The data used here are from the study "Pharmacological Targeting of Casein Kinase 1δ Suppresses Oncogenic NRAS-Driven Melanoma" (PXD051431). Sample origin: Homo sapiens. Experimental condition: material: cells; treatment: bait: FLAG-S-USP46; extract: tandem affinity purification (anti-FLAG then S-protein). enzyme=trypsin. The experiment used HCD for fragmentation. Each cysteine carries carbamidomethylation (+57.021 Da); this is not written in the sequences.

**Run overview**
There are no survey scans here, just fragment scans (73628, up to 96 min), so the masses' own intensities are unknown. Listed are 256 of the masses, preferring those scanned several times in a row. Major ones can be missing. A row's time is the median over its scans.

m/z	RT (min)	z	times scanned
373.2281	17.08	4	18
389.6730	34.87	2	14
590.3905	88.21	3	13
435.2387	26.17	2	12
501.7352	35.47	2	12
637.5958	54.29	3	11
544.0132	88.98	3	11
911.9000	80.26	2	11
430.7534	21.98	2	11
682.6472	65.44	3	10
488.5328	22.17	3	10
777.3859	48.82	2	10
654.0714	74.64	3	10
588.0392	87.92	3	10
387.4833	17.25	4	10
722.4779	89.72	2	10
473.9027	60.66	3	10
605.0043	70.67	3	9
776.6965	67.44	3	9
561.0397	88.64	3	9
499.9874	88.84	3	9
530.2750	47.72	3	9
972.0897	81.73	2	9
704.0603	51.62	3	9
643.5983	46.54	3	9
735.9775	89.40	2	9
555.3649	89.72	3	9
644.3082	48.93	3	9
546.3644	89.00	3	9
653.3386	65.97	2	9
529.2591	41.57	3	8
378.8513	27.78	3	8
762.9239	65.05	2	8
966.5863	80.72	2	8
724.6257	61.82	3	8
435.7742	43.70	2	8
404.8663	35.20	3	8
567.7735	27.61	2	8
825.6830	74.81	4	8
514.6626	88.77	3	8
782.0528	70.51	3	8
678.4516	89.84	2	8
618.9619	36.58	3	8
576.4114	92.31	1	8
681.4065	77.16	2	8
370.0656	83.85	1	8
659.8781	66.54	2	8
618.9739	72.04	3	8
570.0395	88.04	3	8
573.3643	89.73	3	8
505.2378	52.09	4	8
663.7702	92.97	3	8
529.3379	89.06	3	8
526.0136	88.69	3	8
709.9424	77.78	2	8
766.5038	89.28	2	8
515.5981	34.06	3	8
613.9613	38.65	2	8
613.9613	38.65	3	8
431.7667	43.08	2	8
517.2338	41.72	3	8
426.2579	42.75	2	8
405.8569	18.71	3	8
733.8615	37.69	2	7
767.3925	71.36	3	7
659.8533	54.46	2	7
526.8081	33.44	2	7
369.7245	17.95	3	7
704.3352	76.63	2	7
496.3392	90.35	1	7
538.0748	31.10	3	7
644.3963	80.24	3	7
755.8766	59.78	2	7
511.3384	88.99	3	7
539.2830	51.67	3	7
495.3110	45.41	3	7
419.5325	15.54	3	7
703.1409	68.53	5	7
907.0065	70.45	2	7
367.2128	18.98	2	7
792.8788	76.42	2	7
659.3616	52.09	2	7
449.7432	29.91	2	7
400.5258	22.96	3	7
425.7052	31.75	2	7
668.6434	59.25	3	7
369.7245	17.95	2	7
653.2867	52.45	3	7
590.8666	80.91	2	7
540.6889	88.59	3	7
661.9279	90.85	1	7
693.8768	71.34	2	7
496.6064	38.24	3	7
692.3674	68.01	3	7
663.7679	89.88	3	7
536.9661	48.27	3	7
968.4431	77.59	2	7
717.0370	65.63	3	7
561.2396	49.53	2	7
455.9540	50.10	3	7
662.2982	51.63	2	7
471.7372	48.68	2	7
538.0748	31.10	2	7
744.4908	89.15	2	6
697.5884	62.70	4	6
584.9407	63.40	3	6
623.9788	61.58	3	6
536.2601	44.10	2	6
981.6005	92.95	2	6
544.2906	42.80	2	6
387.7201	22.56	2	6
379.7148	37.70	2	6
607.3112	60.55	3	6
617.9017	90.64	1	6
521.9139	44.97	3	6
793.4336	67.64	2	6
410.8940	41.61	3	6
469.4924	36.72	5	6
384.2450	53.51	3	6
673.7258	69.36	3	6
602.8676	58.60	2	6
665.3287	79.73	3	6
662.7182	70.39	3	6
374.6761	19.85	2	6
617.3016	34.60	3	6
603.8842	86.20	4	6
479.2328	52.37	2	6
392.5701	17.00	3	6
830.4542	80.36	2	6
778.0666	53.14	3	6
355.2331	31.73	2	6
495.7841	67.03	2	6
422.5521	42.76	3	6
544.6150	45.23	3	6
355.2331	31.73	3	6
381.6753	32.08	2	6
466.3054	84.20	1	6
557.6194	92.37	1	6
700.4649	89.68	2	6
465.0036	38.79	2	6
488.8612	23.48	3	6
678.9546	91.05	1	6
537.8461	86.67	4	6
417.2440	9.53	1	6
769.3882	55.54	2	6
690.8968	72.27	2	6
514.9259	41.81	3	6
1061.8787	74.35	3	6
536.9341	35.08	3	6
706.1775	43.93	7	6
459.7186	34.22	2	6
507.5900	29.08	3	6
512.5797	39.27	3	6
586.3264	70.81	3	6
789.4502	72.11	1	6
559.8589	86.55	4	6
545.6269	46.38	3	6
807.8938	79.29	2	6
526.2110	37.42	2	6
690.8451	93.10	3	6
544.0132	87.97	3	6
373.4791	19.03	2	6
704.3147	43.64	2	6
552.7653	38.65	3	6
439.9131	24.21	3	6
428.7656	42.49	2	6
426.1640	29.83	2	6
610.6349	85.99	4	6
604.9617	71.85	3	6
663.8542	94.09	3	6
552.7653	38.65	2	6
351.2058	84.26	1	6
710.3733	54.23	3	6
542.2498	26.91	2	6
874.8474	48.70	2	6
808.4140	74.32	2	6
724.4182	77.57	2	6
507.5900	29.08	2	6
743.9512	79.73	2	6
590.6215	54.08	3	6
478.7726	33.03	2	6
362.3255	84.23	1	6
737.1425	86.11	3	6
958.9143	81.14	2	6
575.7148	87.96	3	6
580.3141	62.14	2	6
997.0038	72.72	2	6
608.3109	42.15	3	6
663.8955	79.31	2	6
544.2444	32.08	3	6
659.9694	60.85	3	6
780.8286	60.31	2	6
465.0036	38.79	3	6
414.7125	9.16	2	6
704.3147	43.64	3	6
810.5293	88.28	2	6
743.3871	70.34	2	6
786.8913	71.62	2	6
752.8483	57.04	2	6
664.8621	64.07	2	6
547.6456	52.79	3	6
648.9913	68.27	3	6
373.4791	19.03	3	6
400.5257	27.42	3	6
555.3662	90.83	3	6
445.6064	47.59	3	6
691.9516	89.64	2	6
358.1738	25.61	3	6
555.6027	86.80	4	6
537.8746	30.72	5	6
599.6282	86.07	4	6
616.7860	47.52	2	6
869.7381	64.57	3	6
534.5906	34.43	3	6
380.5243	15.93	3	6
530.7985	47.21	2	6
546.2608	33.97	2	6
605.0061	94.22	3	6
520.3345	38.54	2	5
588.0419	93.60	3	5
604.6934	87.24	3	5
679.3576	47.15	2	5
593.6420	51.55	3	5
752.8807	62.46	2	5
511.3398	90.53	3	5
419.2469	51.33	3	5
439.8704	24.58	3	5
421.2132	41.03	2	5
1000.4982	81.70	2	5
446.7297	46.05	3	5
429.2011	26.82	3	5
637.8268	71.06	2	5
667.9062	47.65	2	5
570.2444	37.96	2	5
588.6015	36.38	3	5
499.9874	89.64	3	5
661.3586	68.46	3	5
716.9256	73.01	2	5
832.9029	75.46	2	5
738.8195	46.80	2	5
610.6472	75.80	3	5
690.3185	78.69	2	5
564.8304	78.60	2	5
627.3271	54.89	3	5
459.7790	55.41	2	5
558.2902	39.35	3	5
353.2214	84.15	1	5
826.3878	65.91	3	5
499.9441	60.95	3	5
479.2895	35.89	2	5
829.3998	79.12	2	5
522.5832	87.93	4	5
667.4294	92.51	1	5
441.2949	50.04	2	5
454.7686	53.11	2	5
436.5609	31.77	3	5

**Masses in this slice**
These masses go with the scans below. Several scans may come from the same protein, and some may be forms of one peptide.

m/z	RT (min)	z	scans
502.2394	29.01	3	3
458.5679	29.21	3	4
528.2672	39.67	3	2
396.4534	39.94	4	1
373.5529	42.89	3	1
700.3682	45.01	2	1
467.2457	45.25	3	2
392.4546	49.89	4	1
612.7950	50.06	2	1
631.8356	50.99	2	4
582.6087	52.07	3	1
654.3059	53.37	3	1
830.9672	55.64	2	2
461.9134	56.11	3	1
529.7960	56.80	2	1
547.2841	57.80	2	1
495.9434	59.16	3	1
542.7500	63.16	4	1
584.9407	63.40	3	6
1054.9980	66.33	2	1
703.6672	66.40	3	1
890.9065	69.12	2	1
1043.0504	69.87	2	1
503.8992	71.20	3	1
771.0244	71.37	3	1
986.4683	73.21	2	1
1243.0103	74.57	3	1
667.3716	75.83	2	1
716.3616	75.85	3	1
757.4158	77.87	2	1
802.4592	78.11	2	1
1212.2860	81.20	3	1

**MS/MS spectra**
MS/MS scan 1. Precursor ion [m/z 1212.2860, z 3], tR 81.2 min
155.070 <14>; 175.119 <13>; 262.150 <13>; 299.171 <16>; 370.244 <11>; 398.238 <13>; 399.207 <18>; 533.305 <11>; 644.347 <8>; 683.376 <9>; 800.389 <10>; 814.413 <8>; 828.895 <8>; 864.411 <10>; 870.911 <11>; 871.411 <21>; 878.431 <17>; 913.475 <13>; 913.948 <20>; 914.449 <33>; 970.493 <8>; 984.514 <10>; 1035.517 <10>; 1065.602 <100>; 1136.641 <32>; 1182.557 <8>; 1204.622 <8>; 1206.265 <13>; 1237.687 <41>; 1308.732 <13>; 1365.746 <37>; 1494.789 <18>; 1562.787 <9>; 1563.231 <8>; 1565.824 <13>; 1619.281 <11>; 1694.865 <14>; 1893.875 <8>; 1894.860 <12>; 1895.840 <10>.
Peak identities:
175.119	y1+ +R
262.150	y2+ +S
399.207	y3+ +H
1065.602	y9+
533.305	y9++
1136.641	y10+ +A
1237.687	y11+ +T
1308.732	y12+ +A
1365.746	y13+ +G
683.376	y13++
1494.789	y14+ +E
1565.824	y15+ +A
1694.865	y16+ +E
299.171	b4+
398.238	b5+ +V
800.389	b8+ +LCE
913.475	b9+ +L
984.514	b10+ +A
878.431	b17++
913.948	b18++ +A
970.493	b19++ +I
370.244	a5+
1206.265	precursor-NH3+++
914.449	b18++ M+1
Peptide call: VAAGVLCELAQDKEAAEAIEAEGATAPLTELLHSR at M+1
Probability: 0.90
Protein: Catenin beta-1 (CTNNB1, P35222)

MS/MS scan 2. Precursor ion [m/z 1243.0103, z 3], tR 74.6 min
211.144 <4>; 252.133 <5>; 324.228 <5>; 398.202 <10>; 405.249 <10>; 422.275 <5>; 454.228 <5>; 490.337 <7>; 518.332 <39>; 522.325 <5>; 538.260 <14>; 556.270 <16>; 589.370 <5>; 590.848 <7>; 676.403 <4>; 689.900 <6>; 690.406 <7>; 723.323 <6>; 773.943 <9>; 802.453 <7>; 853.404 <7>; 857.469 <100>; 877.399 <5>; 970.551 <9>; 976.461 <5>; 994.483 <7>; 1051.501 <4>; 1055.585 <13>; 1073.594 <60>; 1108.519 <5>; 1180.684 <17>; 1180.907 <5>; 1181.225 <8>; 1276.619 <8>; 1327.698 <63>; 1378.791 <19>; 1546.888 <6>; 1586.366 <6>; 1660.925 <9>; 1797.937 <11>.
Peak identities:
857.469	y9+
970.551	y10+ +L
1180.684	y12+ +PL
590.848	y12++
1378.791	y14+ +PT
689.900	y14++
1546.888	y16+ +PA
773.943	y16++
802.453	y17++ +G
1660.925	y18+ +G
1327.698	y29++
1586.366	y34++
556.270	b6+
1073.594	b11+
538.260	b6-H2O+
1055.585	b11-H2O+
211.144	internal PL
324.228	internal PLL
398.202	internal PATQ
405.249	internal PPPL
454.228	internal PPSAT
518.332	internal PPPLL
522.325	internal PTPLL
690.406	y14++ M+1
Peptide call: ASPATQPPPLLPPSATGPDATVGGPAPTPLLPPSATASVK
Probability: 0.60
Close rivals: anything else 0.40
Protein: KH domain-containing, RNA-binding, signal transduction-associated protein 1 (KHDRBS1, Q07666), if the peptide is right

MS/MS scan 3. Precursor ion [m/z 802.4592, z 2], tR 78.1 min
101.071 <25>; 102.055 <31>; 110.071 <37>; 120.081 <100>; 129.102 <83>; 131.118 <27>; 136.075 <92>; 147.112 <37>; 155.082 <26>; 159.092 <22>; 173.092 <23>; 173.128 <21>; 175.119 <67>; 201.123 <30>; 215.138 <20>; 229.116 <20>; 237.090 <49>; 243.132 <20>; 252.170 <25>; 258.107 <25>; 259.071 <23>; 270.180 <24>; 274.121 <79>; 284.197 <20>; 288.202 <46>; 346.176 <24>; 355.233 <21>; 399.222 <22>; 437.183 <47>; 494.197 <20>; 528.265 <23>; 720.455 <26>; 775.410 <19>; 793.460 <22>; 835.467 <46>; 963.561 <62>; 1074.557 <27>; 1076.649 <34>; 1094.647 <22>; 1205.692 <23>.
Peak identities:
175.119	y1+ +R
835.467	y7+
963.561	y8+ +K
1076.649	y9+ +I
1205.692	y10+ +E
270.180	b2+ +K(fo)I
399.222	b3+ +E
528.265	b4+ +E
252.170	b2-H2O+
129.102	a1+
102.055	immonium E
120.081	immonium F
Peptide call: K(fo)IEEIKDFLLTAR
Probability: 0.35
Close rivals: anything else 0.65
Protein: Large ribosomal subunit protein eL38 (RPL38, P63173), if the peptide is right

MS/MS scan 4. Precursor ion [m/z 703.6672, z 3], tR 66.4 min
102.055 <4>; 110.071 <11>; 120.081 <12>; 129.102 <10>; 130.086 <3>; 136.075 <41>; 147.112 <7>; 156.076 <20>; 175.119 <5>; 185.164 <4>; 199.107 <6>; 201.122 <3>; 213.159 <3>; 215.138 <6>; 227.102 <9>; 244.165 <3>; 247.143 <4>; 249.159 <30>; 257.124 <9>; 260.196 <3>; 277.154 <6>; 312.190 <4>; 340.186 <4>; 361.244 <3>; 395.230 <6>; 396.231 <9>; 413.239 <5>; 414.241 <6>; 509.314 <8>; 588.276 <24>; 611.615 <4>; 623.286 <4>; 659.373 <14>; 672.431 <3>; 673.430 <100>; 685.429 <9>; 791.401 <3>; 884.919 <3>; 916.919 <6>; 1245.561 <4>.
Peak identities:
156.076	y1+ +H
257.124	y2+ +T
588.276	y5+ +PSF
916.919	y16++
611.615	y16+++
277.154	b2+ +YL
884.919	y16-CH4SO++
249.159	a2+
340.186	internal LPE
102.055	immonium E
110.071	immonium H
120.081	immonium F
136.075	immonium Y
Peptide call: YLPELM(ox)AEKDSLDPSFTH
Probability: 0.60
Close rivals: anything else 0.40
Protein: KH domain-containing, RNA-binding, signal transduction-associated protein 1 (KHDRBS1, Q07666) (or a close relative), if the peptide is right

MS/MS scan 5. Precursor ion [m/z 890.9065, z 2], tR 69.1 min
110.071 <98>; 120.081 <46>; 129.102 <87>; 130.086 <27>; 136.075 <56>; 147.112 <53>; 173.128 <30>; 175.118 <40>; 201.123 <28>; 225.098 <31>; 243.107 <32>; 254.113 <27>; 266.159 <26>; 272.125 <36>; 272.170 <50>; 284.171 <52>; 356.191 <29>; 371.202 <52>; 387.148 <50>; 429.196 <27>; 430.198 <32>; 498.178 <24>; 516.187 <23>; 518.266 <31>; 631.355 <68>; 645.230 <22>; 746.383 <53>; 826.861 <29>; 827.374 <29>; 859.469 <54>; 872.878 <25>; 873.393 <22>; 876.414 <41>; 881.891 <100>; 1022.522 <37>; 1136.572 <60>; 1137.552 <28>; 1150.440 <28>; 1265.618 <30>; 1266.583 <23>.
Peak identities:
147.112	y1+ +K
284.171	y2+ +H
371.202	y3+ +S
518.266	y4+ +F
631.355	y5+ +L
746.383	y6+ +D
859.469	y7+ +L
1022.522	y8+ +Y
1136.572	y9+ +N
1265.618	y10+ +E
272.125	b2+ +(fo)-KD
387.148	b3+ +D
516.187	b4+ +E
645.230	b5+ +E
1150.440	b9+
130.086	y1-NH3+
266.159	y2-H2O+
254.113	b2-H2O+
498.178	b4-H2O+
129.102	a1+
881.891	precursor-H2O++
225.098	internal SH
110.071	immonium H
120.081	immonium F
136.075	immonium Y
Peptide call: (fo)-KDDEENYLDLFSHK
Probability: 0.65
Close rivals: K(fo)DDEENYLDLFSHK 0.20; anything else 0.15
Localization is not certain.
Protein: KH domain-containing, RNA-binding, signal transduction-associated protein 1 (KHDRBS1, Q07666)

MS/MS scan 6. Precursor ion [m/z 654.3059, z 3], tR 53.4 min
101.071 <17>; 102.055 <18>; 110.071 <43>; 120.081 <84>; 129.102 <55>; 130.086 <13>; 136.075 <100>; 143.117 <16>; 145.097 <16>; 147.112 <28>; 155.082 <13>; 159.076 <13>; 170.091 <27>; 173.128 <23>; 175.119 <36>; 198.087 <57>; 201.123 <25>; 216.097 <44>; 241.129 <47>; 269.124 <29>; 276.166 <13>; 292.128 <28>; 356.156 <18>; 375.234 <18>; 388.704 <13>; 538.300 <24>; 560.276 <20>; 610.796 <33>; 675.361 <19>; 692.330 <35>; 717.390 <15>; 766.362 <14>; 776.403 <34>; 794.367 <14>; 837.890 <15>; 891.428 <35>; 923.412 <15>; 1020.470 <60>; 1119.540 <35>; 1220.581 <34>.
Peak identities:
175.119	y1+ +R
276.166	y2+ +T
375.234	y3+ +V
538.300	y4+ +Y
675.361	y5+ +H
776.403	y6+ +T
388.704	y6++
891.428	y7+ +D
1020.470	y8+ +E
1119.540	y9+ +V
560.276	y9++
1220.581	y10+ +T
610.796	y10++
692.330	y11++ +Y
794.367	y13++ +GF
837.890	y14++ +S
216.097	b3+ +GGT
198.087	b3-H2O+
269.124	b4-H2O+
356.156	b5-H2O+
159.076	internal GT
173.128	internal TV-CO
201.123	internal TV
292.128	internal SGF
102.055	immonium E
110.071	immonium H
120.081	immonium F
136.075	immonium Y
Peptide call: GGTASGFYTVEDTHYVTR
Probability: 0.99
Protein: Protein flightless-1 homolog (FLII, Q13045)

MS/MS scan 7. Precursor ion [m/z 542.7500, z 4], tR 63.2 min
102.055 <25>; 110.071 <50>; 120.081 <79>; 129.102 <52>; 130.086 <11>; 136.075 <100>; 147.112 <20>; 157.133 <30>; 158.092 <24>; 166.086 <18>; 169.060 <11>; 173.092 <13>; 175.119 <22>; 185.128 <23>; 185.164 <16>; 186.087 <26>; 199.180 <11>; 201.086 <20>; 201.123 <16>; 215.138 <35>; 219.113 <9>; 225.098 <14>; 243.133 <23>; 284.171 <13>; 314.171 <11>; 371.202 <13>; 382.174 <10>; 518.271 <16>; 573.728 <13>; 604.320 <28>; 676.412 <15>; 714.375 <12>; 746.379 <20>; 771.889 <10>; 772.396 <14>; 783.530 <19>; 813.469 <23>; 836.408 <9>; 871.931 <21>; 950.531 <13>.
Peak identities:
147.112	y1+ +K
284.171	y2+ +H
371.202	y3+ +S
518.271	y4+ +F
746.379	y6+ +DL
573.728	b10++
129.102	y1-H2O+
130.086	y1-NH3+
102.055	immonium E
110.071	immonium H
120.081	immonium F
136.075	immonium Y
Peptide call: (fo)-GDSKKDDEENYLDLFSHK
Probability: 0.30
Close rivals: anything else 0.70
Protein: KH domain-containing, RNA-binding, signal transduction-associated protein 1 (KHDRBS1, Q07666), if the peptide is right

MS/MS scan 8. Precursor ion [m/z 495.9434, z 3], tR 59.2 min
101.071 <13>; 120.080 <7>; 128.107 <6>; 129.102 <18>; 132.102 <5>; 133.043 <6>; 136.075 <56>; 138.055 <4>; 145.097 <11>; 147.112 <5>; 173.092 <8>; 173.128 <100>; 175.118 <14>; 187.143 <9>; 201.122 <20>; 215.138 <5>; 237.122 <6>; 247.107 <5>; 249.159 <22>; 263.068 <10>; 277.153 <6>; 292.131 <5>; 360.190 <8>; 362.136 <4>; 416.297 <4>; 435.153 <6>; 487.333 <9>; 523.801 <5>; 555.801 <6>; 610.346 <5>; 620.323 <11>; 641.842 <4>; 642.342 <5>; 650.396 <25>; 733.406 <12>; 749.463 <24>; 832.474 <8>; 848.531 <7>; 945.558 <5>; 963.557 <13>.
Peak identities:
147.112	y1+ +K
620.323	y5+
733.406	y6+ +I
832.474	y7+ +V
945.558	y8+ +L
523.801	y9++ +T
277.153	b2+ +YL
129.102	y1-H2O+
249.159	a2+
136.075	immonium Y
Peptide call: YLYTLVITDKEK
Probability: 0.99
Protein: Large ribosomal subunit protein eL38 (RPL38, P63173)
Likely co-fragmented peptide: TVTAM(ox)DVVYALKR (3+), giving y1+ 175.118, b2+ 201.122, y3+ 416.297, y4+ 487.333, y5+ 650.396, y6+ 749.463, y7+ 848.531, y8+ 963.557

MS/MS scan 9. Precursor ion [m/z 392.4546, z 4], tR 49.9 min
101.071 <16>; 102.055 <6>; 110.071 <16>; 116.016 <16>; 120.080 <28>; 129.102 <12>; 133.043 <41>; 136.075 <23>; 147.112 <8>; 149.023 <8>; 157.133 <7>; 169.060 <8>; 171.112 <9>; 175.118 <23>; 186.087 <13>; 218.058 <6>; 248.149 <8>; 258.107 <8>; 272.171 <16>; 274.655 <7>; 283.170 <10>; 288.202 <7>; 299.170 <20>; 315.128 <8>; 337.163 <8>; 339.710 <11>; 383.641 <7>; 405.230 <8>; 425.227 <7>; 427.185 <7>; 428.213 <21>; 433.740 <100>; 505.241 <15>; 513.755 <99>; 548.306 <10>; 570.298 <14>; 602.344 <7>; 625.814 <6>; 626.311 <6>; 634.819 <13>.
Peak identities:
175.118	y1+ +R
272.171	y2+ +P
283.170	y4++ +HR
339.710	y5++ +L
405.230	y6++ +M
433.740	y7++ +G
513.755	y8++ +C
570.298	y9++ +L
634.819	y10++ +E
171.112	b2+ +LG
299.170	b3+ +Q
428.213	b4+ +E
548.306	y4-NH3+
274.655	y4-NH3++
425.227	y7-NH3++
505.241	y8-NH3++
625.814	y10-H2O++
626.311	y10-NH3++
186.087	internal GQ
218.058	internal CG
258.107	internal QE
315.128	internal GQE
101.071	immonium Q
102.055	immonium E
110.071	immonium H
133.043	immonium C(cam)
Peptide call: LGQELCGMLHRPR
Probability: 0.99
Protein: Protein flightless-1 homolog (FLII, Q13045)

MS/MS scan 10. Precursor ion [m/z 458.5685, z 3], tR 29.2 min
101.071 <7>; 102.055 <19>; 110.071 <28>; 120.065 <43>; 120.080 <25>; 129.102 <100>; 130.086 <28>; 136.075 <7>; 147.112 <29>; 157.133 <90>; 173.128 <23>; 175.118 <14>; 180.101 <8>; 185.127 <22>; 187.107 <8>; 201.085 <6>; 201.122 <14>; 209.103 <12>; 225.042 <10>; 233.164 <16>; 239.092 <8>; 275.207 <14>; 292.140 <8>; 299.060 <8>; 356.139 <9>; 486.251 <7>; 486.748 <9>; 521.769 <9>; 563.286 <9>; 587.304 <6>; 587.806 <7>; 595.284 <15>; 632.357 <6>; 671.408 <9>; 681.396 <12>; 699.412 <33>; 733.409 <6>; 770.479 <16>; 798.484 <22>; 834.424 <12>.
Peak identities:
147.112	y1+ +K
275.207	y2+ +K
632.357	y5+ +EEV
486.251	y8++ +HAM
521.769	y9++ +A
595.284	y10++ +M(ox)
185.127	b2+ +AL
129.102	y1-H2O+
130.086	y1-NH3+
563.286	y10-CH4SO++
157.133	a2+
356.139	internal M(ox)AH
102.055	immonium E
110.071	immonium H
Peptide call: ALM(ox)AHAMEEVKK
Probability: 0.99
Protein: KH domain-containing, RNA-binding, signal transduction-associated protein 1 (KHDRBS1, Q07666)

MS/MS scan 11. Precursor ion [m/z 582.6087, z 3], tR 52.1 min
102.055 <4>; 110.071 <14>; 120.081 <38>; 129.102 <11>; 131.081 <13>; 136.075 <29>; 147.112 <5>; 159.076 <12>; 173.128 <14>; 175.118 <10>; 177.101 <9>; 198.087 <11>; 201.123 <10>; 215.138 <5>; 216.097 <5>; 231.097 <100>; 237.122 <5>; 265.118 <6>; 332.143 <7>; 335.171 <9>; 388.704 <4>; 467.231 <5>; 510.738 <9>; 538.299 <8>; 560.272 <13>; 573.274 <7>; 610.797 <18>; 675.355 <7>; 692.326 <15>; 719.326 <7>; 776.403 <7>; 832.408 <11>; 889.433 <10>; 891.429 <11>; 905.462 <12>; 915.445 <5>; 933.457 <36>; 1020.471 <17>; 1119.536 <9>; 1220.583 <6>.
Against scan 6, this peptide measures about 215.09 Da lighter. The peaks in common include that scan's y6++, y7+, y8+, y9+, y9++, y10+, y10++ and y11++.
Peak identities:
175.118	y1+ +R
538.299	y4+ +YVT
675.355	y5+ +H
776.403	y6+ +T
388.704	y6++
891.429	y7+ +D
1020.471	y8+ +E
510.738	y8++
1119.536	y9+ +V
560.272	y9++
1220.583	y10+ +T
610.797	y10++
692.326	y11++ +Y
159.076	b2+ +AS
216.097	b3+ +G
198.087	b3-H2O+
131.081	a2+
173.128	internal TV-CO
201.123	internal TV
237.122	internal YT-CO
265.118	internal YT
102.055	immonium E
110.071	immonium H
120.081	immonium F
136.075	immonium Y
Peptide call: ASGFYTVEDTHYVTR
Probability: 0.99
Protein: Protein flightless-1 homolog (FLII, Q13045)

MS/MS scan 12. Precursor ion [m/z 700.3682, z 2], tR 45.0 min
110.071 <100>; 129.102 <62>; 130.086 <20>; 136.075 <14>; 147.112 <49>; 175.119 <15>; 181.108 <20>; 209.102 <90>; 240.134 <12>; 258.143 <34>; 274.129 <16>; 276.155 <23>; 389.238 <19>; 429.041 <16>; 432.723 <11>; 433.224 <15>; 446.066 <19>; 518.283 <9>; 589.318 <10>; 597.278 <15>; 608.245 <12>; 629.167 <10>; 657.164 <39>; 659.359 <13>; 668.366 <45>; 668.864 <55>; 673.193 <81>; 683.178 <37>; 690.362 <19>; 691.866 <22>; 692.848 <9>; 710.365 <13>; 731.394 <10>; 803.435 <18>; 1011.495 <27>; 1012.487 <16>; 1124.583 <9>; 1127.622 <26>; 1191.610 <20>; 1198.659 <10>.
Peak identities:
147.112	y1+ +K
276.155	y2+ +E
389.238	y3+ +I
518.283	y4+ +E
589.318	y5+ +A
690.362	y6+ +T
1191.610	y10+
209.102	b2+ +HA
597.278	b5+ +M(ox)QL
710.365	b6+ +L
1011.495	b9+ +TAE
1124.583	b10+ +I
129.102	y1-H2O+
130.086	y1-NH3+
258.143	y2-H2O+
1127.622	y10-CH4SO+
1198.659	y11-CH4SO+
432.723	b8-H2O++
181.108	a2+
668.366	precursor-CH4SO++
110.071	immonium H
668.864	precursor-CH4SO++ M+1
Peptide call: HAM(ox)QLLTAEIEK
Probability: 0.99
Protein: KH domain-containing, RNA-binding, signal transduction-associated protein 1 (KHDRBS1, Q07666)

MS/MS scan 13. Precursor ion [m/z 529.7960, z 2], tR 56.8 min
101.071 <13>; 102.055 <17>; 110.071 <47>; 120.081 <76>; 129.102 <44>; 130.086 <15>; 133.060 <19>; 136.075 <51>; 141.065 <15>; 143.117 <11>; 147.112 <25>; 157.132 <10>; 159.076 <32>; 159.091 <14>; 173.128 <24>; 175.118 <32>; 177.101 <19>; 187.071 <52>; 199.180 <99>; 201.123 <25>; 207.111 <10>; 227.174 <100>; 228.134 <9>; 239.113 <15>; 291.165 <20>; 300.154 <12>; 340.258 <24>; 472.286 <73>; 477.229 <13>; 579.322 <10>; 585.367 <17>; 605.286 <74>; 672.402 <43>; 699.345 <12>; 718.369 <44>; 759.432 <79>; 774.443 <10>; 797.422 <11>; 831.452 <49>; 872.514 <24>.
Peak identities:
175.118	y1+ +R
472.286	y4+ +PSL
585.367	y5+ +L
672.402	y6+ +S
759.432	y7+ +S
872.514	y8+ +L
187.071	b2+ +GE
300.154	b3+ +L
159.076	a2+
102.055	immonium E
Peptide call: GELSSLPSLR
Probability: 0.99
Protein: Protein flightless-1 homolog (FLII, Q13045)

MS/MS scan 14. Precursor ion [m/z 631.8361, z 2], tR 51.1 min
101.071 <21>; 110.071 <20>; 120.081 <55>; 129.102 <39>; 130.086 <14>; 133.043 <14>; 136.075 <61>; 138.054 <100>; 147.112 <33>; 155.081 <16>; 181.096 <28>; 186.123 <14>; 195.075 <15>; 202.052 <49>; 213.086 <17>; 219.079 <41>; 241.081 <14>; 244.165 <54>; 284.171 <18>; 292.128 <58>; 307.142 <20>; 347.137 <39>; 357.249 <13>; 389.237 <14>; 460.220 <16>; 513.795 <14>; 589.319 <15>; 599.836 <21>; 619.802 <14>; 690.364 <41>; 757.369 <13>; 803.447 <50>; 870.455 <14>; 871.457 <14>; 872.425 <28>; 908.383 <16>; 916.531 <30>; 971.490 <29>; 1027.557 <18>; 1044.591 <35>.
Compared with scan 12, the neutral mass is about 137.06 Da lighter. The peaks in common include scan 12's y1+, y3+, y5+ and y6+. Moved by the same mass: scan 12's b5+ to 460.220 (b4+ here).
Peak identities:
147.112	y1+ +K
389.237	y3+ +IE
589.319	y5+ +AE
690.364	y6+ +T
803.447	y7+ +L
916.531	y8+ +L
1044.591	y9+ +Q
219.079	b2+ +AM(ox)
347.137	b3+ +Q
460.220	b4+ +L
129.102	y1-H2O+
130.086	y1-NH3+
1027.557	y9-NH3+
513.795	y9-H2O++
155.081	b2-CH4SO+
599.836	precursor-CH4SO++
101.071	immonium Q
Peptide call: AM(ox)QLLTAEIEK
Probability: 0.99
Protein: KH domain-containing, RNA-binding, signal transduction-associated protein 1 (KHDRBS1, Q07666)

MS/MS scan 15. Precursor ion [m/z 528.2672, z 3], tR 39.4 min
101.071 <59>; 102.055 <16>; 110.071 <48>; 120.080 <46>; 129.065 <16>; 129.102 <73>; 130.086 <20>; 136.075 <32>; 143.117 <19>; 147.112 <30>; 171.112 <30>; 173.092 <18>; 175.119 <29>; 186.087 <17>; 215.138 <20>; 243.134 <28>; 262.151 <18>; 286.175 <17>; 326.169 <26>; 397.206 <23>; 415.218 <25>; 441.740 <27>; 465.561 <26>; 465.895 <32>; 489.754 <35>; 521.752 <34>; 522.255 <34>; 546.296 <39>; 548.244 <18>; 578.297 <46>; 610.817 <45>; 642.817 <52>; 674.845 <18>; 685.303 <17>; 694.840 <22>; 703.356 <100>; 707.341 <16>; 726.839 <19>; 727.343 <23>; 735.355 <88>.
Against scan 9, the neutral mass is about 15.99 Da heavier. Recurring here: scan 9's b2+ and y1+. Shifted by that mass, divided by the ion's charge: that scan's y7++ to 441.740, y8++ to 521.752, y9++ to 578.297, y10++ to 642.817.
Peak identities:
175.119	y1+ +R
441.740	y7++
521.752	y8++ +C
578.297	y9++ +L
642.817	y10++ +E
735.355	y12++ +GQ
171.112	b2+ +LG
489.754	y8-CH4SO++
546.296	y9-CH4SO++
610.817	y10-CH4SO++
703.356	y12-CH4SO++
726.839	y12-NH3++
143.117	a2+
101.071	immonium Q
102.055	immonium E
110.071	immonium H
522.255	y8++ M+1
727.343	y12-NH3++ M+1
Peptide call: LGQELCGM(ox)LHRPR
Probability: 0.99
Protein: Protein flightless-1 homolog (FLII, Q13045)

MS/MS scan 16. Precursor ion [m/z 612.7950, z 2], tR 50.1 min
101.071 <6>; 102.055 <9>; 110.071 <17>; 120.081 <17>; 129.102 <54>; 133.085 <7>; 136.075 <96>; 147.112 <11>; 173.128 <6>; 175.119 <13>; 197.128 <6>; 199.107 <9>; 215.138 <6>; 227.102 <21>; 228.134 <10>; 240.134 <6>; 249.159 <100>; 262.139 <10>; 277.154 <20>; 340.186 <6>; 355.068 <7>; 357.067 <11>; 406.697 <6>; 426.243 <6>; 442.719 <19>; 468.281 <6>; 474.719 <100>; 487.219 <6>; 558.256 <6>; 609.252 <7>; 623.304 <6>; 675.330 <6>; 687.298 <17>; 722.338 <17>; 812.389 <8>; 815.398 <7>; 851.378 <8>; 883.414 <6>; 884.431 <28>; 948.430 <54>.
Peak identities:
262.139	y2+ +KD
609.252	y5+ +M(ox)AE
722.338	y6+ +L
851.378	y7+ +E
948.430	y8+ +P
474.719	y8++
277.154	b2+ +YL
884.431	y8-CH4SO+
442.719	y8-CH4SO++
249.159	a2+
199.107	internal PE-CO
227.102	internal PE
340.186	internal LPE
487.219	internal PELM(ox)
558.256	internal PELM(ox)A
687.298	internal PELM(ox)AE
102.055	immonium E
136.075	immonium Y
Peptide call: YLPELM(ox)AEKD
Probability: 0.99
Protein: KH domain-containing, RNA-binding, signal transduction-associated protein 1 (KHDRBS1, Q07666) (or a close relative)

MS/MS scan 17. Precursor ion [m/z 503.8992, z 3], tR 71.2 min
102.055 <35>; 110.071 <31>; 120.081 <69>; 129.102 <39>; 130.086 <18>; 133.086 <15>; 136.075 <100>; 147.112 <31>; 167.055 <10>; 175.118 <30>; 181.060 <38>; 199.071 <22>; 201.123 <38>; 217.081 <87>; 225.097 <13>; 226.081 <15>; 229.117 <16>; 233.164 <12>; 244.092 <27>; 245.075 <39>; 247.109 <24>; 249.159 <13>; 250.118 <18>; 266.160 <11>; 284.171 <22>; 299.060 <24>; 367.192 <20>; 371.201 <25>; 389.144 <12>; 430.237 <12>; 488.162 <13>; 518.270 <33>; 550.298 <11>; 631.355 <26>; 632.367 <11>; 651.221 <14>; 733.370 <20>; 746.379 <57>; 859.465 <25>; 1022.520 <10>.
Peak identities:
147.112	y1+ +K
284.171	y2+ +H
371.201	y3+ +S
518.270	y4+ +F
631.355	y5+ +L
746.379	y6+ +D
859.465	y7+ +L
430.237	y7++
1022.520	y8+ +Y
245.075	b2+ +DE
488.162	b4+ +EN
651.221	b5+ +Y
129.102	y1-H2O+
130.086	y1-NH3+
266.160	y2-H2O+
217.081	a2+
201.123	internal LD-CO
225.097	internal SH
226.081	internal EN-H2O
229.117	internal LD
244.092	internal EN
102.055	immonium E
110.071	immonium H
120.081	immonium F
136.075	immonium Y
Peptide call: DEENYLDLFSHK
Probability: 0.99
Protein: KH domain-containing, RNA-binding, signal transduction-associated protein 1 (KHDRBS1, Q07666)

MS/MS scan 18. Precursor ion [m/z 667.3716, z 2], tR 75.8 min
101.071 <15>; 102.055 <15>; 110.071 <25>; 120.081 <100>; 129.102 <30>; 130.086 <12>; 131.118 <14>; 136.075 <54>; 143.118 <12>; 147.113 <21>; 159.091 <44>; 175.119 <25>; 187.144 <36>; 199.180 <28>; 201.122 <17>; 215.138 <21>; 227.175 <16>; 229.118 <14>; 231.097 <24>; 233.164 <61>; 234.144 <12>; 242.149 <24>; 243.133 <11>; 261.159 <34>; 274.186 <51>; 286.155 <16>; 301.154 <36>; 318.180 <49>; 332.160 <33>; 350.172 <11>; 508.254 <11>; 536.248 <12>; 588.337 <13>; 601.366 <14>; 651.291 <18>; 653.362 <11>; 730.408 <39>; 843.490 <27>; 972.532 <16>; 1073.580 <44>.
Peak identities:
175.119	y1+ +R
274.186	y2+ +V
601.366	y5+ +VLD
730.408	y6+ +E
843.490	y7+ +I
972.532	y8+ +E
1073.580	y9+ +T
261.159	b2+ +FL
233.164	a2+
102.055	immonium E
120.081	immonium F
Peptide call: FLTEIEVLDVR
Probability: 0.99
Protein: Protein flightless-1 homolog (FLII, Q13045)

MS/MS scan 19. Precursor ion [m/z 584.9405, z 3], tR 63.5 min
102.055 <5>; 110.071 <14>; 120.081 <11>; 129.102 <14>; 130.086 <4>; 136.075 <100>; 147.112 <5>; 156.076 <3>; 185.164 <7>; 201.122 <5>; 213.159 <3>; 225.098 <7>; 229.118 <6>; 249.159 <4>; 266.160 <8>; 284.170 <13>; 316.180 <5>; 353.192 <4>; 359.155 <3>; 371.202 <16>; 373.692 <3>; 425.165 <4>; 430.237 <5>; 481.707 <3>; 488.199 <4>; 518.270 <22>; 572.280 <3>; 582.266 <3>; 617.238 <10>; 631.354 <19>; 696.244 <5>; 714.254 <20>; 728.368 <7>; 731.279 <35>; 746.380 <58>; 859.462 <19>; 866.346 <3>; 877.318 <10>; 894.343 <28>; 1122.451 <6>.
Against scan 17, the neutral mass is about 243.12 Da heavier. The peaks in common include scan 17's y1+, y2+, y3+, y4+, y5+, y6+, y7+ and y7++. Shifted by that mass: that scan's b2+ to 488.199 (b4+ here), b4+ to 731.279 (b6+ here), b5+ to 894.343 (b7+ here).
Peak identities:
147.112	y1+ +K
284.170	y2+ +H
371.202	y3+ +S
518.270	y4+ +F
631.354	y5+ +L
316.180	y5++
746.380	y6+ +D
373.692	y6++
859.462	y7+ +L
430.237	y7++
359.155	b3+ +KDD
488.199	b4+ +E
617.238	b5+ +E
731.279	b6+ +N
894.343	b7+ +Y
1122.451	b9+ +LD
129.102	y1-H2O+
130.086	y1-NH3+
266.160	y2-H2O+
353.192	y3-H2O+
728.368	y6-H2O+
714.254	b6-NH3+
877.318	b7-NH3+
866.346	a7+
201.122	internal LD-CO
225.098	internal SH
229.118	internal LD
102.055	immonium E
110.071	immonium H
120.081	immonium F
136.075	immonium Y
Peptide call: KDDEENYLDLFSHK
Probability: 0.99
Protein: KH domain-containing, RNA-binding, signal transduction-associated protein 1 (KHDRBS1, Q07666)

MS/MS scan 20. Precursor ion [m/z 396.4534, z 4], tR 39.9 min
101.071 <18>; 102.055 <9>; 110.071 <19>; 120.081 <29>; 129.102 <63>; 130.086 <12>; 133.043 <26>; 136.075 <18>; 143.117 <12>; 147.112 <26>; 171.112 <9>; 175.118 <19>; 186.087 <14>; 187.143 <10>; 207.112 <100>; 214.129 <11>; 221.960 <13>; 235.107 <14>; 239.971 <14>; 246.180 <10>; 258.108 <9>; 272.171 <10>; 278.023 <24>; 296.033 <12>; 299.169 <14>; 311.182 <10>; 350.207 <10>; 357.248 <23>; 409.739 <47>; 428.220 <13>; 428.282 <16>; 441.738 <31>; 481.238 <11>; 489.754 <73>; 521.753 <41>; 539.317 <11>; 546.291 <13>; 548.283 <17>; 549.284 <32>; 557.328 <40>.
The same neutral mass as scan 15, at another charge. The peaks in common include that scan's b2+, y1+, y7++ and y8++.
Peak identities:
175.118	y1+ +R
272.171	y2+ +P
441.738	y7++
521.753	y8++ +C
171.112	b2+ +LG
299.169	b3+ +Q
409.739	y7-CH4SO++
489.754	y8-CH4SO++
143.117	a2+
101.071	immonium Q
102.055	immonium E
110.071	immonium H
133.043	immonium C(cam)
Peptide call: LGQELCGM(ox)LHRPR
Probability: 0.99
Protein: Protein flightless-1 homolog (FLII, Q13045)

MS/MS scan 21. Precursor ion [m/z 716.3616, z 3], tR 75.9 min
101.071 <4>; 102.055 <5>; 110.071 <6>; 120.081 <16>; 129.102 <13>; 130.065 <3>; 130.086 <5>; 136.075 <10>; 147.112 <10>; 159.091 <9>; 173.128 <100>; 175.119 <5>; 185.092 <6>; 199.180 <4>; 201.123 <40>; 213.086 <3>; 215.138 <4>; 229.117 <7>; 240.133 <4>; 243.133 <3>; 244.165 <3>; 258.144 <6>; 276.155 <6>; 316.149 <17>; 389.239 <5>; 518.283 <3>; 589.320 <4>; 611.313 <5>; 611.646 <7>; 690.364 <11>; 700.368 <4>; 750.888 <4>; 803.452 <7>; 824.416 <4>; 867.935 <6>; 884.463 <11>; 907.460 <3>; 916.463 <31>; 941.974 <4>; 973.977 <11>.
Compared with scan 12, this peptide measures about 747.34 Da heavier. Recurring here: scan 12's y1+, y2+, y3+, y4+, y5+ and y6+.
Peak identities:
147.112	y1+ +K
276.155	y2+ +E
389.239	y3+ +I
518.283	y4+ +E
589.320	y5+ +A
690.364	y6+ +T
803.452	y7+ +L
700.368	y12++
750.888	y13++ +T
824.416	y14++ +F
867.935	y15++ +S
916.463	y16++ +P
611.313	y16+++
973.977	y17++ +D
201.123	b2+ +SL
316.149	b3+ +D
129.102	y1-H2O+
130.086	y1-NH3+
258.144	y2-H2O+
884.463	y16-CH4SO++
907.460	y16-H2O++
941.974	y17-CH4SO++
173.128	a2+
185.092	internal PS
213.086	internal DP
215.138	internal LT
229.117	internal LD
243.133	internal EI
101.071	immonium Q
102.055	immonium E
110.071	immonium H
120.081	immonium F
611.646	y16+++ M+1
Peptide call: SLDPSFTHAM(ox)QLLTAEIEK
Probability: 0.99
Protein: KH domain-containing, RNA-binding, signal transduction-associated protein 1 (KHDRBS1, Q07666)

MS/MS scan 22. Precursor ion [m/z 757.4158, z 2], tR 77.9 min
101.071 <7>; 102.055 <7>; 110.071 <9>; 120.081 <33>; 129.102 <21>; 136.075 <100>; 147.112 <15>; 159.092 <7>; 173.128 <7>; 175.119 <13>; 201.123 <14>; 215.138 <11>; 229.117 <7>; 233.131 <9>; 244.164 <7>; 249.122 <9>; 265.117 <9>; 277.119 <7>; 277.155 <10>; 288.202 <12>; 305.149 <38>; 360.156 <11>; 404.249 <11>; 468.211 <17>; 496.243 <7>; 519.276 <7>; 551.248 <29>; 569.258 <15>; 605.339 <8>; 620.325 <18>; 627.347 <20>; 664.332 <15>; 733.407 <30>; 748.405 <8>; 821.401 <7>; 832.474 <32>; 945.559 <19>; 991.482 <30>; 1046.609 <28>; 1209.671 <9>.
Compared with scan 8, the neutral mass is about 28.01 Da heavier. Recurring here: that scan's y1+, y5+, y6+, y7+ and y8+.
Peak identities:
147.112	y1+ +K
404.249	y3+ +KE
519.276	y4+ +D
620.325	y5+ +T
733.407	y6+ +I
832.474	y7+ +V
945.559	y8+ +L
1046.609	y9+ +T
1209.671	y10+ +Y
605.339	y10++
305.149	b2+ +(fo)-YL
468.211	b3+ +Y
569.258	b4+ +T
129.102	y1-H2O+
551.248	b4-H2O+
664.332	b5-H2O+
277.155	a2+
748.405	precursor-H2O++
215.138	internal TL
265.117	internal YT
102.055	immonium E
136.075	immonium Y
Peptide call: (fo)-YLYTLVITDKEK
Probability: 0.85
Close rivals: anything else 0.15
Protein: Large ribosomal subunit protein eL38 (RPL38, P63173)

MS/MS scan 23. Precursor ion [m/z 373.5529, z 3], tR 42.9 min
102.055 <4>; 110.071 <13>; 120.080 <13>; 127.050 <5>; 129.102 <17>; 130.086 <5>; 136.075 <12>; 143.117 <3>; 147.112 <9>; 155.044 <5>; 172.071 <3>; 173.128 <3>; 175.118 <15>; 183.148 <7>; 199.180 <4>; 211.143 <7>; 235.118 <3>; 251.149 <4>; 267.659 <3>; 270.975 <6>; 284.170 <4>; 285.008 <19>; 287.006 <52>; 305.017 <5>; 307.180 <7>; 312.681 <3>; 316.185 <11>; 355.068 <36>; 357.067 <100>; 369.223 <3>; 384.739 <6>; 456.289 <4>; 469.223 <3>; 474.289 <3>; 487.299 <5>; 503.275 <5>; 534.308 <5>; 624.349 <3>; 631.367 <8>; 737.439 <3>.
Peak identities:
175.118	y1+ +R
487.299	y4+ +AQL
624.349	y5+ +H
312.681	y5++
737.439	y6+ +L
369.223	y6++
474.289	y8++ +PL
172.071	b2+ +GN
155.044	b2-NH3+
110.071	immonium H
Peptide call: GNPLLHAQLR
Probability: 0.80
Close rivals: anything else 0.20
Protein: Protein flightless-1 homolog (FLII, Q13045), if the peptide is right

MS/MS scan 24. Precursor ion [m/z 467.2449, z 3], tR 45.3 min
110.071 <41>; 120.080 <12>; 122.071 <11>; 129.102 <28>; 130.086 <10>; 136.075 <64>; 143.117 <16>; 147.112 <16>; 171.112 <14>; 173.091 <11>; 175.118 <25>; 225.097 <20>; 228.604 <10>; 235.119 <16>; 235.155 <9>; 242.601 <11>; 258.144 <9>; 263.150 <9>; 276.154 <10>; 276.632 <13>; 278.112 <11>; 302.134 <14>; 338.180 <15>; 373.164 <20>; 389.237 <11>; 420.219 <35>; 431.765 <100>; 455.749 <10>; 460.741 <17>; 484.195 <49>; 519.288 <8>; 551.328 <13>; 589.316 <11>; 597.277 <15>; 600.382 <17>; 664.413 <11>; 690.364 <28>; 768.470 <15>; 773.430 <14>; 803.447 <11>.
The same neutral mass as scan 12, in a different charge state and at about the same time. Recurring here: scan 12's b5+, y1+, y2+, y3+, y5+ and y6+.
Peak identities:
147.112	y1+ +K
276.154	y2+ +E
389.237	y3+ +I
589.316	y5+ +AE
690.364	y6+ +T
803.447	y7+ +L
484.195	b4+
242.601	b4++
597.277	b5+ +L
129.102	y1-H2O+
130.086	y1-NH3+
258.144	y2-H2O+
302.134	internal TAE
110.071	immonium H
Peptide call: HAM(ox)QLLTAEIEK
Probability: 0.80
Close rivals: H(ox)AMQLLTAEIEK 0.20
Localization is not certain.
Protein: KH domain-containing, RNA-binding, signal transduction-associated protein 1 (KHDRBS1, Q07666)

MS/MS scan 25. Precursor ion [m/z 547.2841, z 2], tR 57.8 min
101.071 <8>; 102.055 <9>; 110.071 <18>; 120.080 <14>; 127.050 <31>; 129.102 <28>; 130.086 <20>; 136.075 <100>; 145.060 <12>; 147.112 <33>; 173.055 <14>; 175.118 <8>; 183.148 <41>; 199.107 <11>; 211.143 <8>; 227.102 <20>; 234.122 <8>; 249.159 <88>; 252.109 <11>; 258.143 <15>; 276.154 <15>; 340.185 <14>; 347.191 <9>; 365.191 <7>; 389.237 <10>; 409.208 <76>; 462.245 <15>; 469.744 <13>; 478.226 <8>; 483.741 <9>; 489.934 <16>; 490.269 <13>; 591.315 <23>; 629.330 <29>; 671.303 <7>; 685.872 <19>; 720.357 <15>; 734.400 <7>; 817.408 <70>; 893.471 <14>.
Relative to scan 16, this peptide measures about 131.02 Da lighter. Shifted by that mass, divided by the ion's charge: scan 16's y6+ to 591.315 (y5+ here), y7+ to 720.357 (y6+ here), y8+ to 817.408 (y7+ here), y8++ to 409.208 (y7++ here).
Peak identities:
147.112	y1+ +K
276.154	y2+ +E
347.191	y3+ +A
591.315	y5+ +LM
720.357	y6+ +E
817.408	y7+ +P
409.208	y7++
129.102	y1-H2O+
130.086	y1-NH3+
258.143	y2-H2O+
249.159	a2+
183.148	internal LP-CO
199.107	internal PE-CO
211.143	internal LP
227.102	internal PE
340.185	internal LPE
671.303	internal PELMAE
102.055	immonium E
136.075	immonium Y
Peptide call: YLPELMAEK
Probability: 0.99
Protein: KH domain-containing, RNA-binding, signal transduction-associated protein 1 (KHDRBS1, Q07666) (or a close relative)

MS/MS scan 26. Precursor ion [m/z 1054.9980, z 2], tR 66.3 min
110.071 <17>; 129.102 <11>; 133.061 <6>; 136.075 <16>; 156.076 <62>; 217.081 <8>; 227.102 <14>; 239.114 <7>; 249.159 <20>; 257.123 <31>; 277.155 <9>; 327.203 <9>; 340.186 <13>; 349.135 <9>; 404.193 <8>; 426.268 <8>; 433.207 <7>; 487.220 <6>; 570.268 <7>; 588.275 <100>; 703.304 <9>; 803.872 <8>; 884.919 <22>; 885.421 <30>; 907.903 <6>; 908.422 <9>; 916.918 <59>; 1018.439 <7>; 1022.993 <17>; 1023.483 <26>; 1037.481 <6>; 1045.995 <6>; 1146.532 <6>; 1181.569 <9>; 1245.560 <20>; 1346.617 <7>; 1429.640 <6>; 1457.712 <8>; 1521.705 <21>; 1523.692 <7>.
Against scan 16, the neutral mass is about 884.41 Da heavier. Shared peaks include scan 16's b2+. Shifted by that mass, divided by the ion's charge: scan 16's y2+ to 1146.532 (y10+ here), y8++ to 916.918 (y16++ here).
Peak identities:
156.076	y1+ +H
257.123	y2+ +T
404.193	y3+ +F
588.275	y5+ +PS
703.304	y6+ +D
1018.439	y9+ +DSL
1146.532	y10+ +K
1346.617	y12+ +AE
803.872	y14++ +LM(ox)
916.918	y16++ +PE
277.155	b2+ +YL
1521.705	b13+
239.114	y2-H2O+
570.268	y5-H2O+
884.919	y16-CH4SO++
1457.712	b13-CH4SO+
249.159	a2+
1022.993	precursor-CH4SO++
1045.995	precursor-H2O++
227.102	internal PE
340.186	internal LPE
433.207	internal PSFT
487.220	internal PELM(ox)
110.071	immonium H
136.075	immonium Y
885.421	y16-CH4SO++ M+1
Peptide call: YLPELM(ox)AEKDSLDPSFTH
Probability: 0.99
Protein: KH domain-containing, RNA-binding, signal transduction-associated protein 1 (KHDRBS1, Q07666) (or a close relative)

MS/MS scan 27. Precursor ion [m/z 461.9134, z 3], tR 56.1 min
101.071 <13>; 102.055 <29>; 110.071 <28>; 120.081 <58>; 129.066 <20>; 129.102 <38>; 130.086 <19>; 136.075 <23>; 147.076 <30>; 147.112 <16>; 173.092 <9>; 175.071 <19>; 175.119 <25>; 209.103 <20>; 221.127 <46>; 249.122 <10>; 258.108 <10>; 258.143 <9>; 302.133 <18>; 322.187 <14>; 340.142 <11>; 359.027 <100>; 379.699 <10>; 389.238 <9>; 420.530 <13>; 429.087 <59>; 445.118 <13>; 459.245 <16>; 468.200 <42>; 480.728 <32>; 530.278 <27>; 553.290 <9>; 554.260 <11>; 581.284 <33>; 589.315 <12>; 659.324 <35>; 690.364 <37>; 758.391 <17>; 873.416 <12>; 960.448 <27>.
Relative to scan 12, the neutral mass is about 16.00 Da lighter. The peaks in common include scan 12's b2+, y1+, y3+, y5+ and y6+. Moved by the same mass: scan 12's b5+ to 581.284.
Peak identities:
147.112	y1+ +K
389.238	y3+ +IE
589.315	y5+ +AE
690.364	y6+ +T
209.103	b2+ +HA
340.142	b3+ +M
468.200	b4+ +Q
581.284	b5+ +L
129.102	y1-H2O+
130.086	y1-NH3+
258.143	y2-H2O+
553.290	a5+
302.133	internal TAE
101.071	immonium Q
102.055	immonium E
110.071	immonium H
Peptide call: HAMQLLTAEIEK
Probability: 0.99
Protein: KH domain-containing, RNA-binding, signal transduction-associated protein 1 (KHDRBS1, Q07666)

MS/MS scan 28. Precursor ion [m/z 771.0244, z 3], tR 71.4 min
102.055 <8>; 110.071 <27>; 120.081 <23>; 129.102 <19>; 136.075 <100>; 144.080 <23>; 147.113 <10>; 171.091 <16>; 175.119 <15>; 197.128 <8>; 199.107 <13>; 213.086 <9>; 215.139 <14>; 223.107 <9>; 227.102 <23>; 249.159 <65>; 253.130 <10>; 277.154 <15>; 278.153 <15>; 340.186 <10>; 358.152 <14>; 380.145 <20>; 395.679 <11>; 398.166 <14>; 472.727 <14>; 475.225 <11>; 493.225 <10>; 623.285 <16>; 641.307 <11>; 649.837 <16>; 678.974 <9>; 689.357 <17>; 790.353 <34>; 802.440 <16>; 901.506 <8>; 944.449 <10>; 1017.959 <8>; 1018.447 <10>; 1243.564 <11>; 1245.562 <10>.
Against scan 26, this peptide measures about 202.07 Da heavier. Shared peaks include that scan's b2+. Moved by the same mass, divided by the ion's charge: scan 26's y1+ to 358.152 (y3+ here), y5+ to 790.353 (y7+ here), y16++ to 1017.959 (y18++ here).
Peak identities:
358.152	y3+ +HAM
790.353	y7+
395.679	y7++
1017.959	y18++
678.974	y18+++
277.154	b2+ +YL
249.159	a2+
199.107	internal PE-CO
213.086	internal DP
227.102	internal PE
340.186	internal LPE
102.055	immonium E
110.071	immonium H
120.081	immonium F
136.075	immonium Y
Peptide call: YLPELM(ox)AEKDSLDPSFTHAM
Probability: 0.60
Close rivals: anything else 0.40
Protein: KH domain-containing, RNA-binding, signal transduction-associated protein 1 (KHDRBS1, Q07666), if the peptide is right

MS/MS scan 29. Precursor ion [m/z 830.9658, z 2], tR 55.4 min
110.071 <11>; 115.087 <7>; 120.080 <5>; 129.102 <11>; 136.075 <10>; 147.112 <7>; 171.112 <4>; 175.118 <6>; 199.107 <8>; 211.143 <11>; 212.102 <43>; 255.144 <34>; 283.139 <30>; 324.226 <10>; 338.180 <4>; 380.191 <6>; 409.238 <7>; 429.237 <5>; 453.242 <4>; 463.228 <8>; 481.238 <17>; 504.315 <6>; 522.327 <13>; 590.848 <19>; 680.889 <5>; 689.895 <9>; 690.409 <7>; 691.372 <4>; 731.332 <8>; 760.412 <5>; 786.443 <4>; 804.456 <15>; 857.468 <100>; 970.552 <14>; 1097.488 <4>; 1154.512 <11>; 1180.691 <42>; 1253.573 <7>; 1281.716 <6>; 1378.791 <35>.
Peak identities:
147.112	y1+ +K
760.412	y8+
857.468	y9+ +P
429.237	y9++
970.552	y10+ +L
1180.691	y12+ +PL
590.848	y12++
1378.791	y14+ +PT
689.895	y14++
212.102	b3+ +GGP
283.139	b4+ +A
380.191	b5+ +P
481.238	b6+ +T
691.372	b8+ +PL
804.456	b9+ +L
129.102	y1-H2O+
680.889	y14-H2O++
463.228	b6-H2O+
786.443	b9-H2O+
255.144	a4+
453.242	a6+
171.112	internal PT-CO
199.107	internal PT
211.143	internal PL
324.226	internal PLL
522.327	internal PTPLL
Peptide call: GGPAPTPLLPPSATASVK
Probability: 0.90
Protein: KH domain-containing, RNA-binding, signal transduction-associated protein 1 (KHDRBS1, Q07666)

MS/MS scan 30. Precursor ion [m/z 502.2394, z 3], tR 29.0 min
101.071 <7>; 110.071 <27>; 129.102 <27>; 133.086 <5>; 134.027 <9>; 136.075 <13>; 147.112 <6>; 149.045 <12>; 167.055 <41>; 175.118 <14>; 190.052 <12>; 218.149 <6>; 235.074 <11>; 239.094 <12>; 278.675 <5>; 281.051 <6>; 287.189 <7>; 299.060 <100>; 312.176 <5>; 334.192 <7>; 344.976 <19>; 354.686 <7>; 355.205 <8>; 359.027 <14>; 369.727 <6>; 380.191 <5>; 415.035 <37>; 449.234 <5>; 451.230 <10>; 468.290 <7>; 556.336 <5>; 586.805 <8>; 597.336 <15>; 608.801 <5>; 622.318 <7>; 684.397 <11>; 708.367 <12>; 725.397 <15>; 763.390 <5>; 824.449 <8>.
Peak identities:
175.118	y1+ +R
312.176	y2+ +H
449.234	y3+ +H
451.230	y7++
586.805	y10++ +GTL
622.318	y11++ +A
110.071	immonium H
Peptide call: CTAGTLHN(deam)LSHHR
Probability: 0.45
Close rivals: anything else 0.55
Protein: Catenin beta-1 (CTNNB1, P35222), if the peptide is right

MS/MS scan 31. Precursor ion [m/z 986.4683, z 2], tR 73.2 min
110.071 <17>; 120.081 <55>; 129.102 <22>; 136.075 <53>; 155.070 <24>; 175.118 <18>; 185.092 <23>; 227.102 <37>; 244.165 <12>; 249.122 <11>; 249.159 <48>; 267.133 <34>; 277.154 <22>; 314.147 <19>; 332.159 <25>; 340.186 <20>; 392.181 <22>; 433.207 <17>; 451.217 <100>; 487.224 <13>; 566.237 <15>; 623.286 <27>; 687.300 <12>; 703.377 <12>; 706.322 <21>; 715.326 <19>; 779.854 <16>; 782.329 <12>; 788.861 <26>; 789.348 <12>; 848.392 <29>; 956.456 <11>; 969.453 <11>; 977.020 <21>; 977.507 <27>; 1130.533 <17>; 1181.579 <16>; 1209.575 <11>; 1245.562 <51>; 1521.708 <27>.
Relative to scan 26, the neutral mass is about 137.06 Da lighter. The peaks in common include scan 26's b2+ and b13+. Moved by the same mass, divided by the ion's charge: that scan's y3+ to 267.133 (y2+ here), y5+ to 451.217 (y4+ here), y16++ to 848.392 (y15++ here).
Peak identities:
267.133	y2+ +FT
451.217	y4+ +PS
848.392	y15++
277.154	b2+ +YL
1521.708	b13+
249.122	y2-H2O+
433.207	y4-H2O+
249.159	a2+
185.092	internal PS
227.102	internal PE
314.147	internal PSF-H2O
332.159	internal PSF
340.186	internal LPE
487.224	internal PELM(ox)
687.300	internal PELM(ox)AE
120.081	immonium F
136.075	immonium Y
Peptide call: YLPELM(ox)AEKDSLDPSFT
Probability: 0.90
Protein: KH domain-containing, RNA-binding, signal transduction-associated protein 1 (KHDRBS1, Q07666) (or a close relative)

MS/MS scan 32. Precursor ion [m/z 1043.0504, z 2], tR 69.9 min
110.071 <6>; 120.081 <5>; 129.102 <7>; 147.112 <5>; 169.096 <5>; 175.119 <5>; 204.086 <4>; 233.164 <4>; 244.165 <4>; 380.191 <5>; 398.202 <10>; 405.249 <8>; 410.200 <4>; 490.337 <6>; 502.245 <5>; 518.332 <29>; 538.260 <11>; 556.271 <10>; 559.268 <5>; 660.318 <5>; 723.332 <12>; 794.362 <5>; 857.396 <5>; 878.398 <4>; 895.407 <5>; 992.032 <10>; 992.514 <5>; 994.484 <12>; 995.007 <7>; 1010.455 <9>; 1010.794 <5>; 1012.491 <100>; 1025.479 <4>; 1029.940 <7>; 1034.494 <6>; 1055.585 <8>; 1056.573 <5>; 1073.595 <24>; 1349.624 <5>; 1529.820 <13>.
Peak identities:
502.245	y5+
559.268	y6+ +G
660.318	y7+ +T
1012.491	y11+
1529.820	y16+
556.271	b6+
1073.595	b11+
994.484	y11-H2O+
410.200	b5-H2O+
538.260	b6-H2O+
1055.585	b11-H2O+
1056.573	b11-NH3+
169.096	internal PA
398.202	internal PATQ
405.249	internal PPPL
518.332	internal PPPLL
Peptide call: ASPATQPPPLLPPSATGPDATV
Probability: 0.60
Close rivals: anything else 0.40
Protein: KH domain-containing, RNA-binding, signal transduction-associated protein 1 (KHDRBS1, Q07666), if the peptide is right

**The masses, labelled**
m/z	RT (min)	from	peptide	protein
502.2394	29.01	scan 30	CTAGTLHN(deam)LSHHR (only a guess)	CTNNB1, if the peptide is right
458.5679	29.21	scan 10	ALM(ox)AHAMEEVKK	KHDRBS1
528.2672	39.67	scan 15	LGQELCGM(ox)LHRPR	FLII
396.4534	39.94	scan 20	LGQELCGM(ox)LHRPR	FLII
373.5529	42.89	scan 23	GNPLLHAQLR (uncertain)	FLII, if the peptide is right
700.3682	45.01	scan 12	HAM(ox)QLLTAEIEK	KHDRBS1
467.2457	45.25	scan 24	HAM(ox)QLLTAEIEK (site uncertain)	KHDRBS1
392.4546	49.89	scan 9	LGQELCGMLHRPR	FLII
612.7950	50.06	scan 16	YLPELM(ox)AEKD	KHDRBS1 (or a close relative)
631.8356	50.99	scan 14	AM(ox)QLLTAEIEK	KHDRBS1
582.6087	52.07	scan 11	ASGFYTVEDTHYVTR	FLII
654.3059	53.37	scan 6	GGTASGFYTVEDTHYVTR	FLII
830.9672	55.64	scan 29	GGPAPTPLLPPSATASVK	KHDRBS1
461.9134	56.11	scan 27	HAMQLLTAEIEK	KHDRBS1
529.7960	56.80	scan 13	GELSSLPSLR	FLII
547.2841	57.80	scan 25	YLPELMAEK	KHDRBS1 (or a close relative)
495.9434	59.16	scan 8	YLYTLVITDKEK	RPL38
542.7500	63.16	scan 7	(fo)-GDSKKDDEENYLDLFSHK (only a guess)	KHDRBS1, if the peptide is right
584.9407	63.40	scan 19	KDDEENYLDLFSHK	KHDRBS1
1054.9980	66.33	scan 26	YLPELM(ox)AEKDSLDPSFTH	KHDRBS1 (or a close relative)
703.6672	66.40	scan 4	YLPELM(ox)AEKDSLDPSFTH (uncertain)	KHDRBS1 (or a close relative), if the peptide is right
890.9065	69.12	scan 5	(fo)-KDDEENYLDLFSHK (site uncertain)	KHDRBS1
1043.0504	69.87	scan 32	ASPATQPPPLLPPSATGPDATV (uncertain)	KHDRBS1, if the peptide is right
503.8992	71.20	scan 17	DEENYLDLFSHK	KHDRBS1
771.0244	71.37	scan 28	YLPELM(ox)AEKDSLDPSFTHAM (uncertain)	KHDRBS1, if the peptide is right
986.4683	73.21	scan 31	YLPELM(ox)AEKDSLDPSFT	KHDRBS1 (or a close relative)
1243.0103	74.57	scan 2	ASPATQPPPLLPPSATGPDATVGGPAPTPLLPPSATASVK (uncertain)	KHDRBS1, if the peptide is right
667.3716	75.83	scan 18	FLTEIEVLDVR	FLII
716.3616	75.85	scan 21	SLDPSFTHAM(ox)QLLTAEIEK	KHDRBS1
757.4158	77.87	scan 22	(fo)-YLYTLVITDKEK	RPL38
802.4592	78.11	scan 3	K(fo)IEEIKDFLLTAR (only a guess)	RPL38, if the peptide is right
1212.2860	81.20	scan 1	VAAGVLCELAQDKEAAEAIEAEGATAPLTELLHSR at M+1	CTNNB1

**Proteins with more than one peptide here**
- Scans 5, 10, 12, 14, 16, 17, 19, 21, 24, 25, 26, 27, 29 and 31: 11 peptides of KH domain-containing, RNA-binding, signal transduction-associated protein 1 (KHDRBS1, Q07666). These scans cover residues 79-96, 103-131, 139-152 and 242-253 of its 443 residues. 4 of the peptides could also come from a close relative. Scans 2, 4, 7, 28 and 32 may belong here too.
- Scans 6, 9, 11, 13, 15, 18 and 20: 5 peptides of Protein flightless-1 homolog (FLII, Q13045). These scans cover residues 73-82, 361-371, 603-620 and 803-815 of its 1269 residues. Scan 23 may belong here too.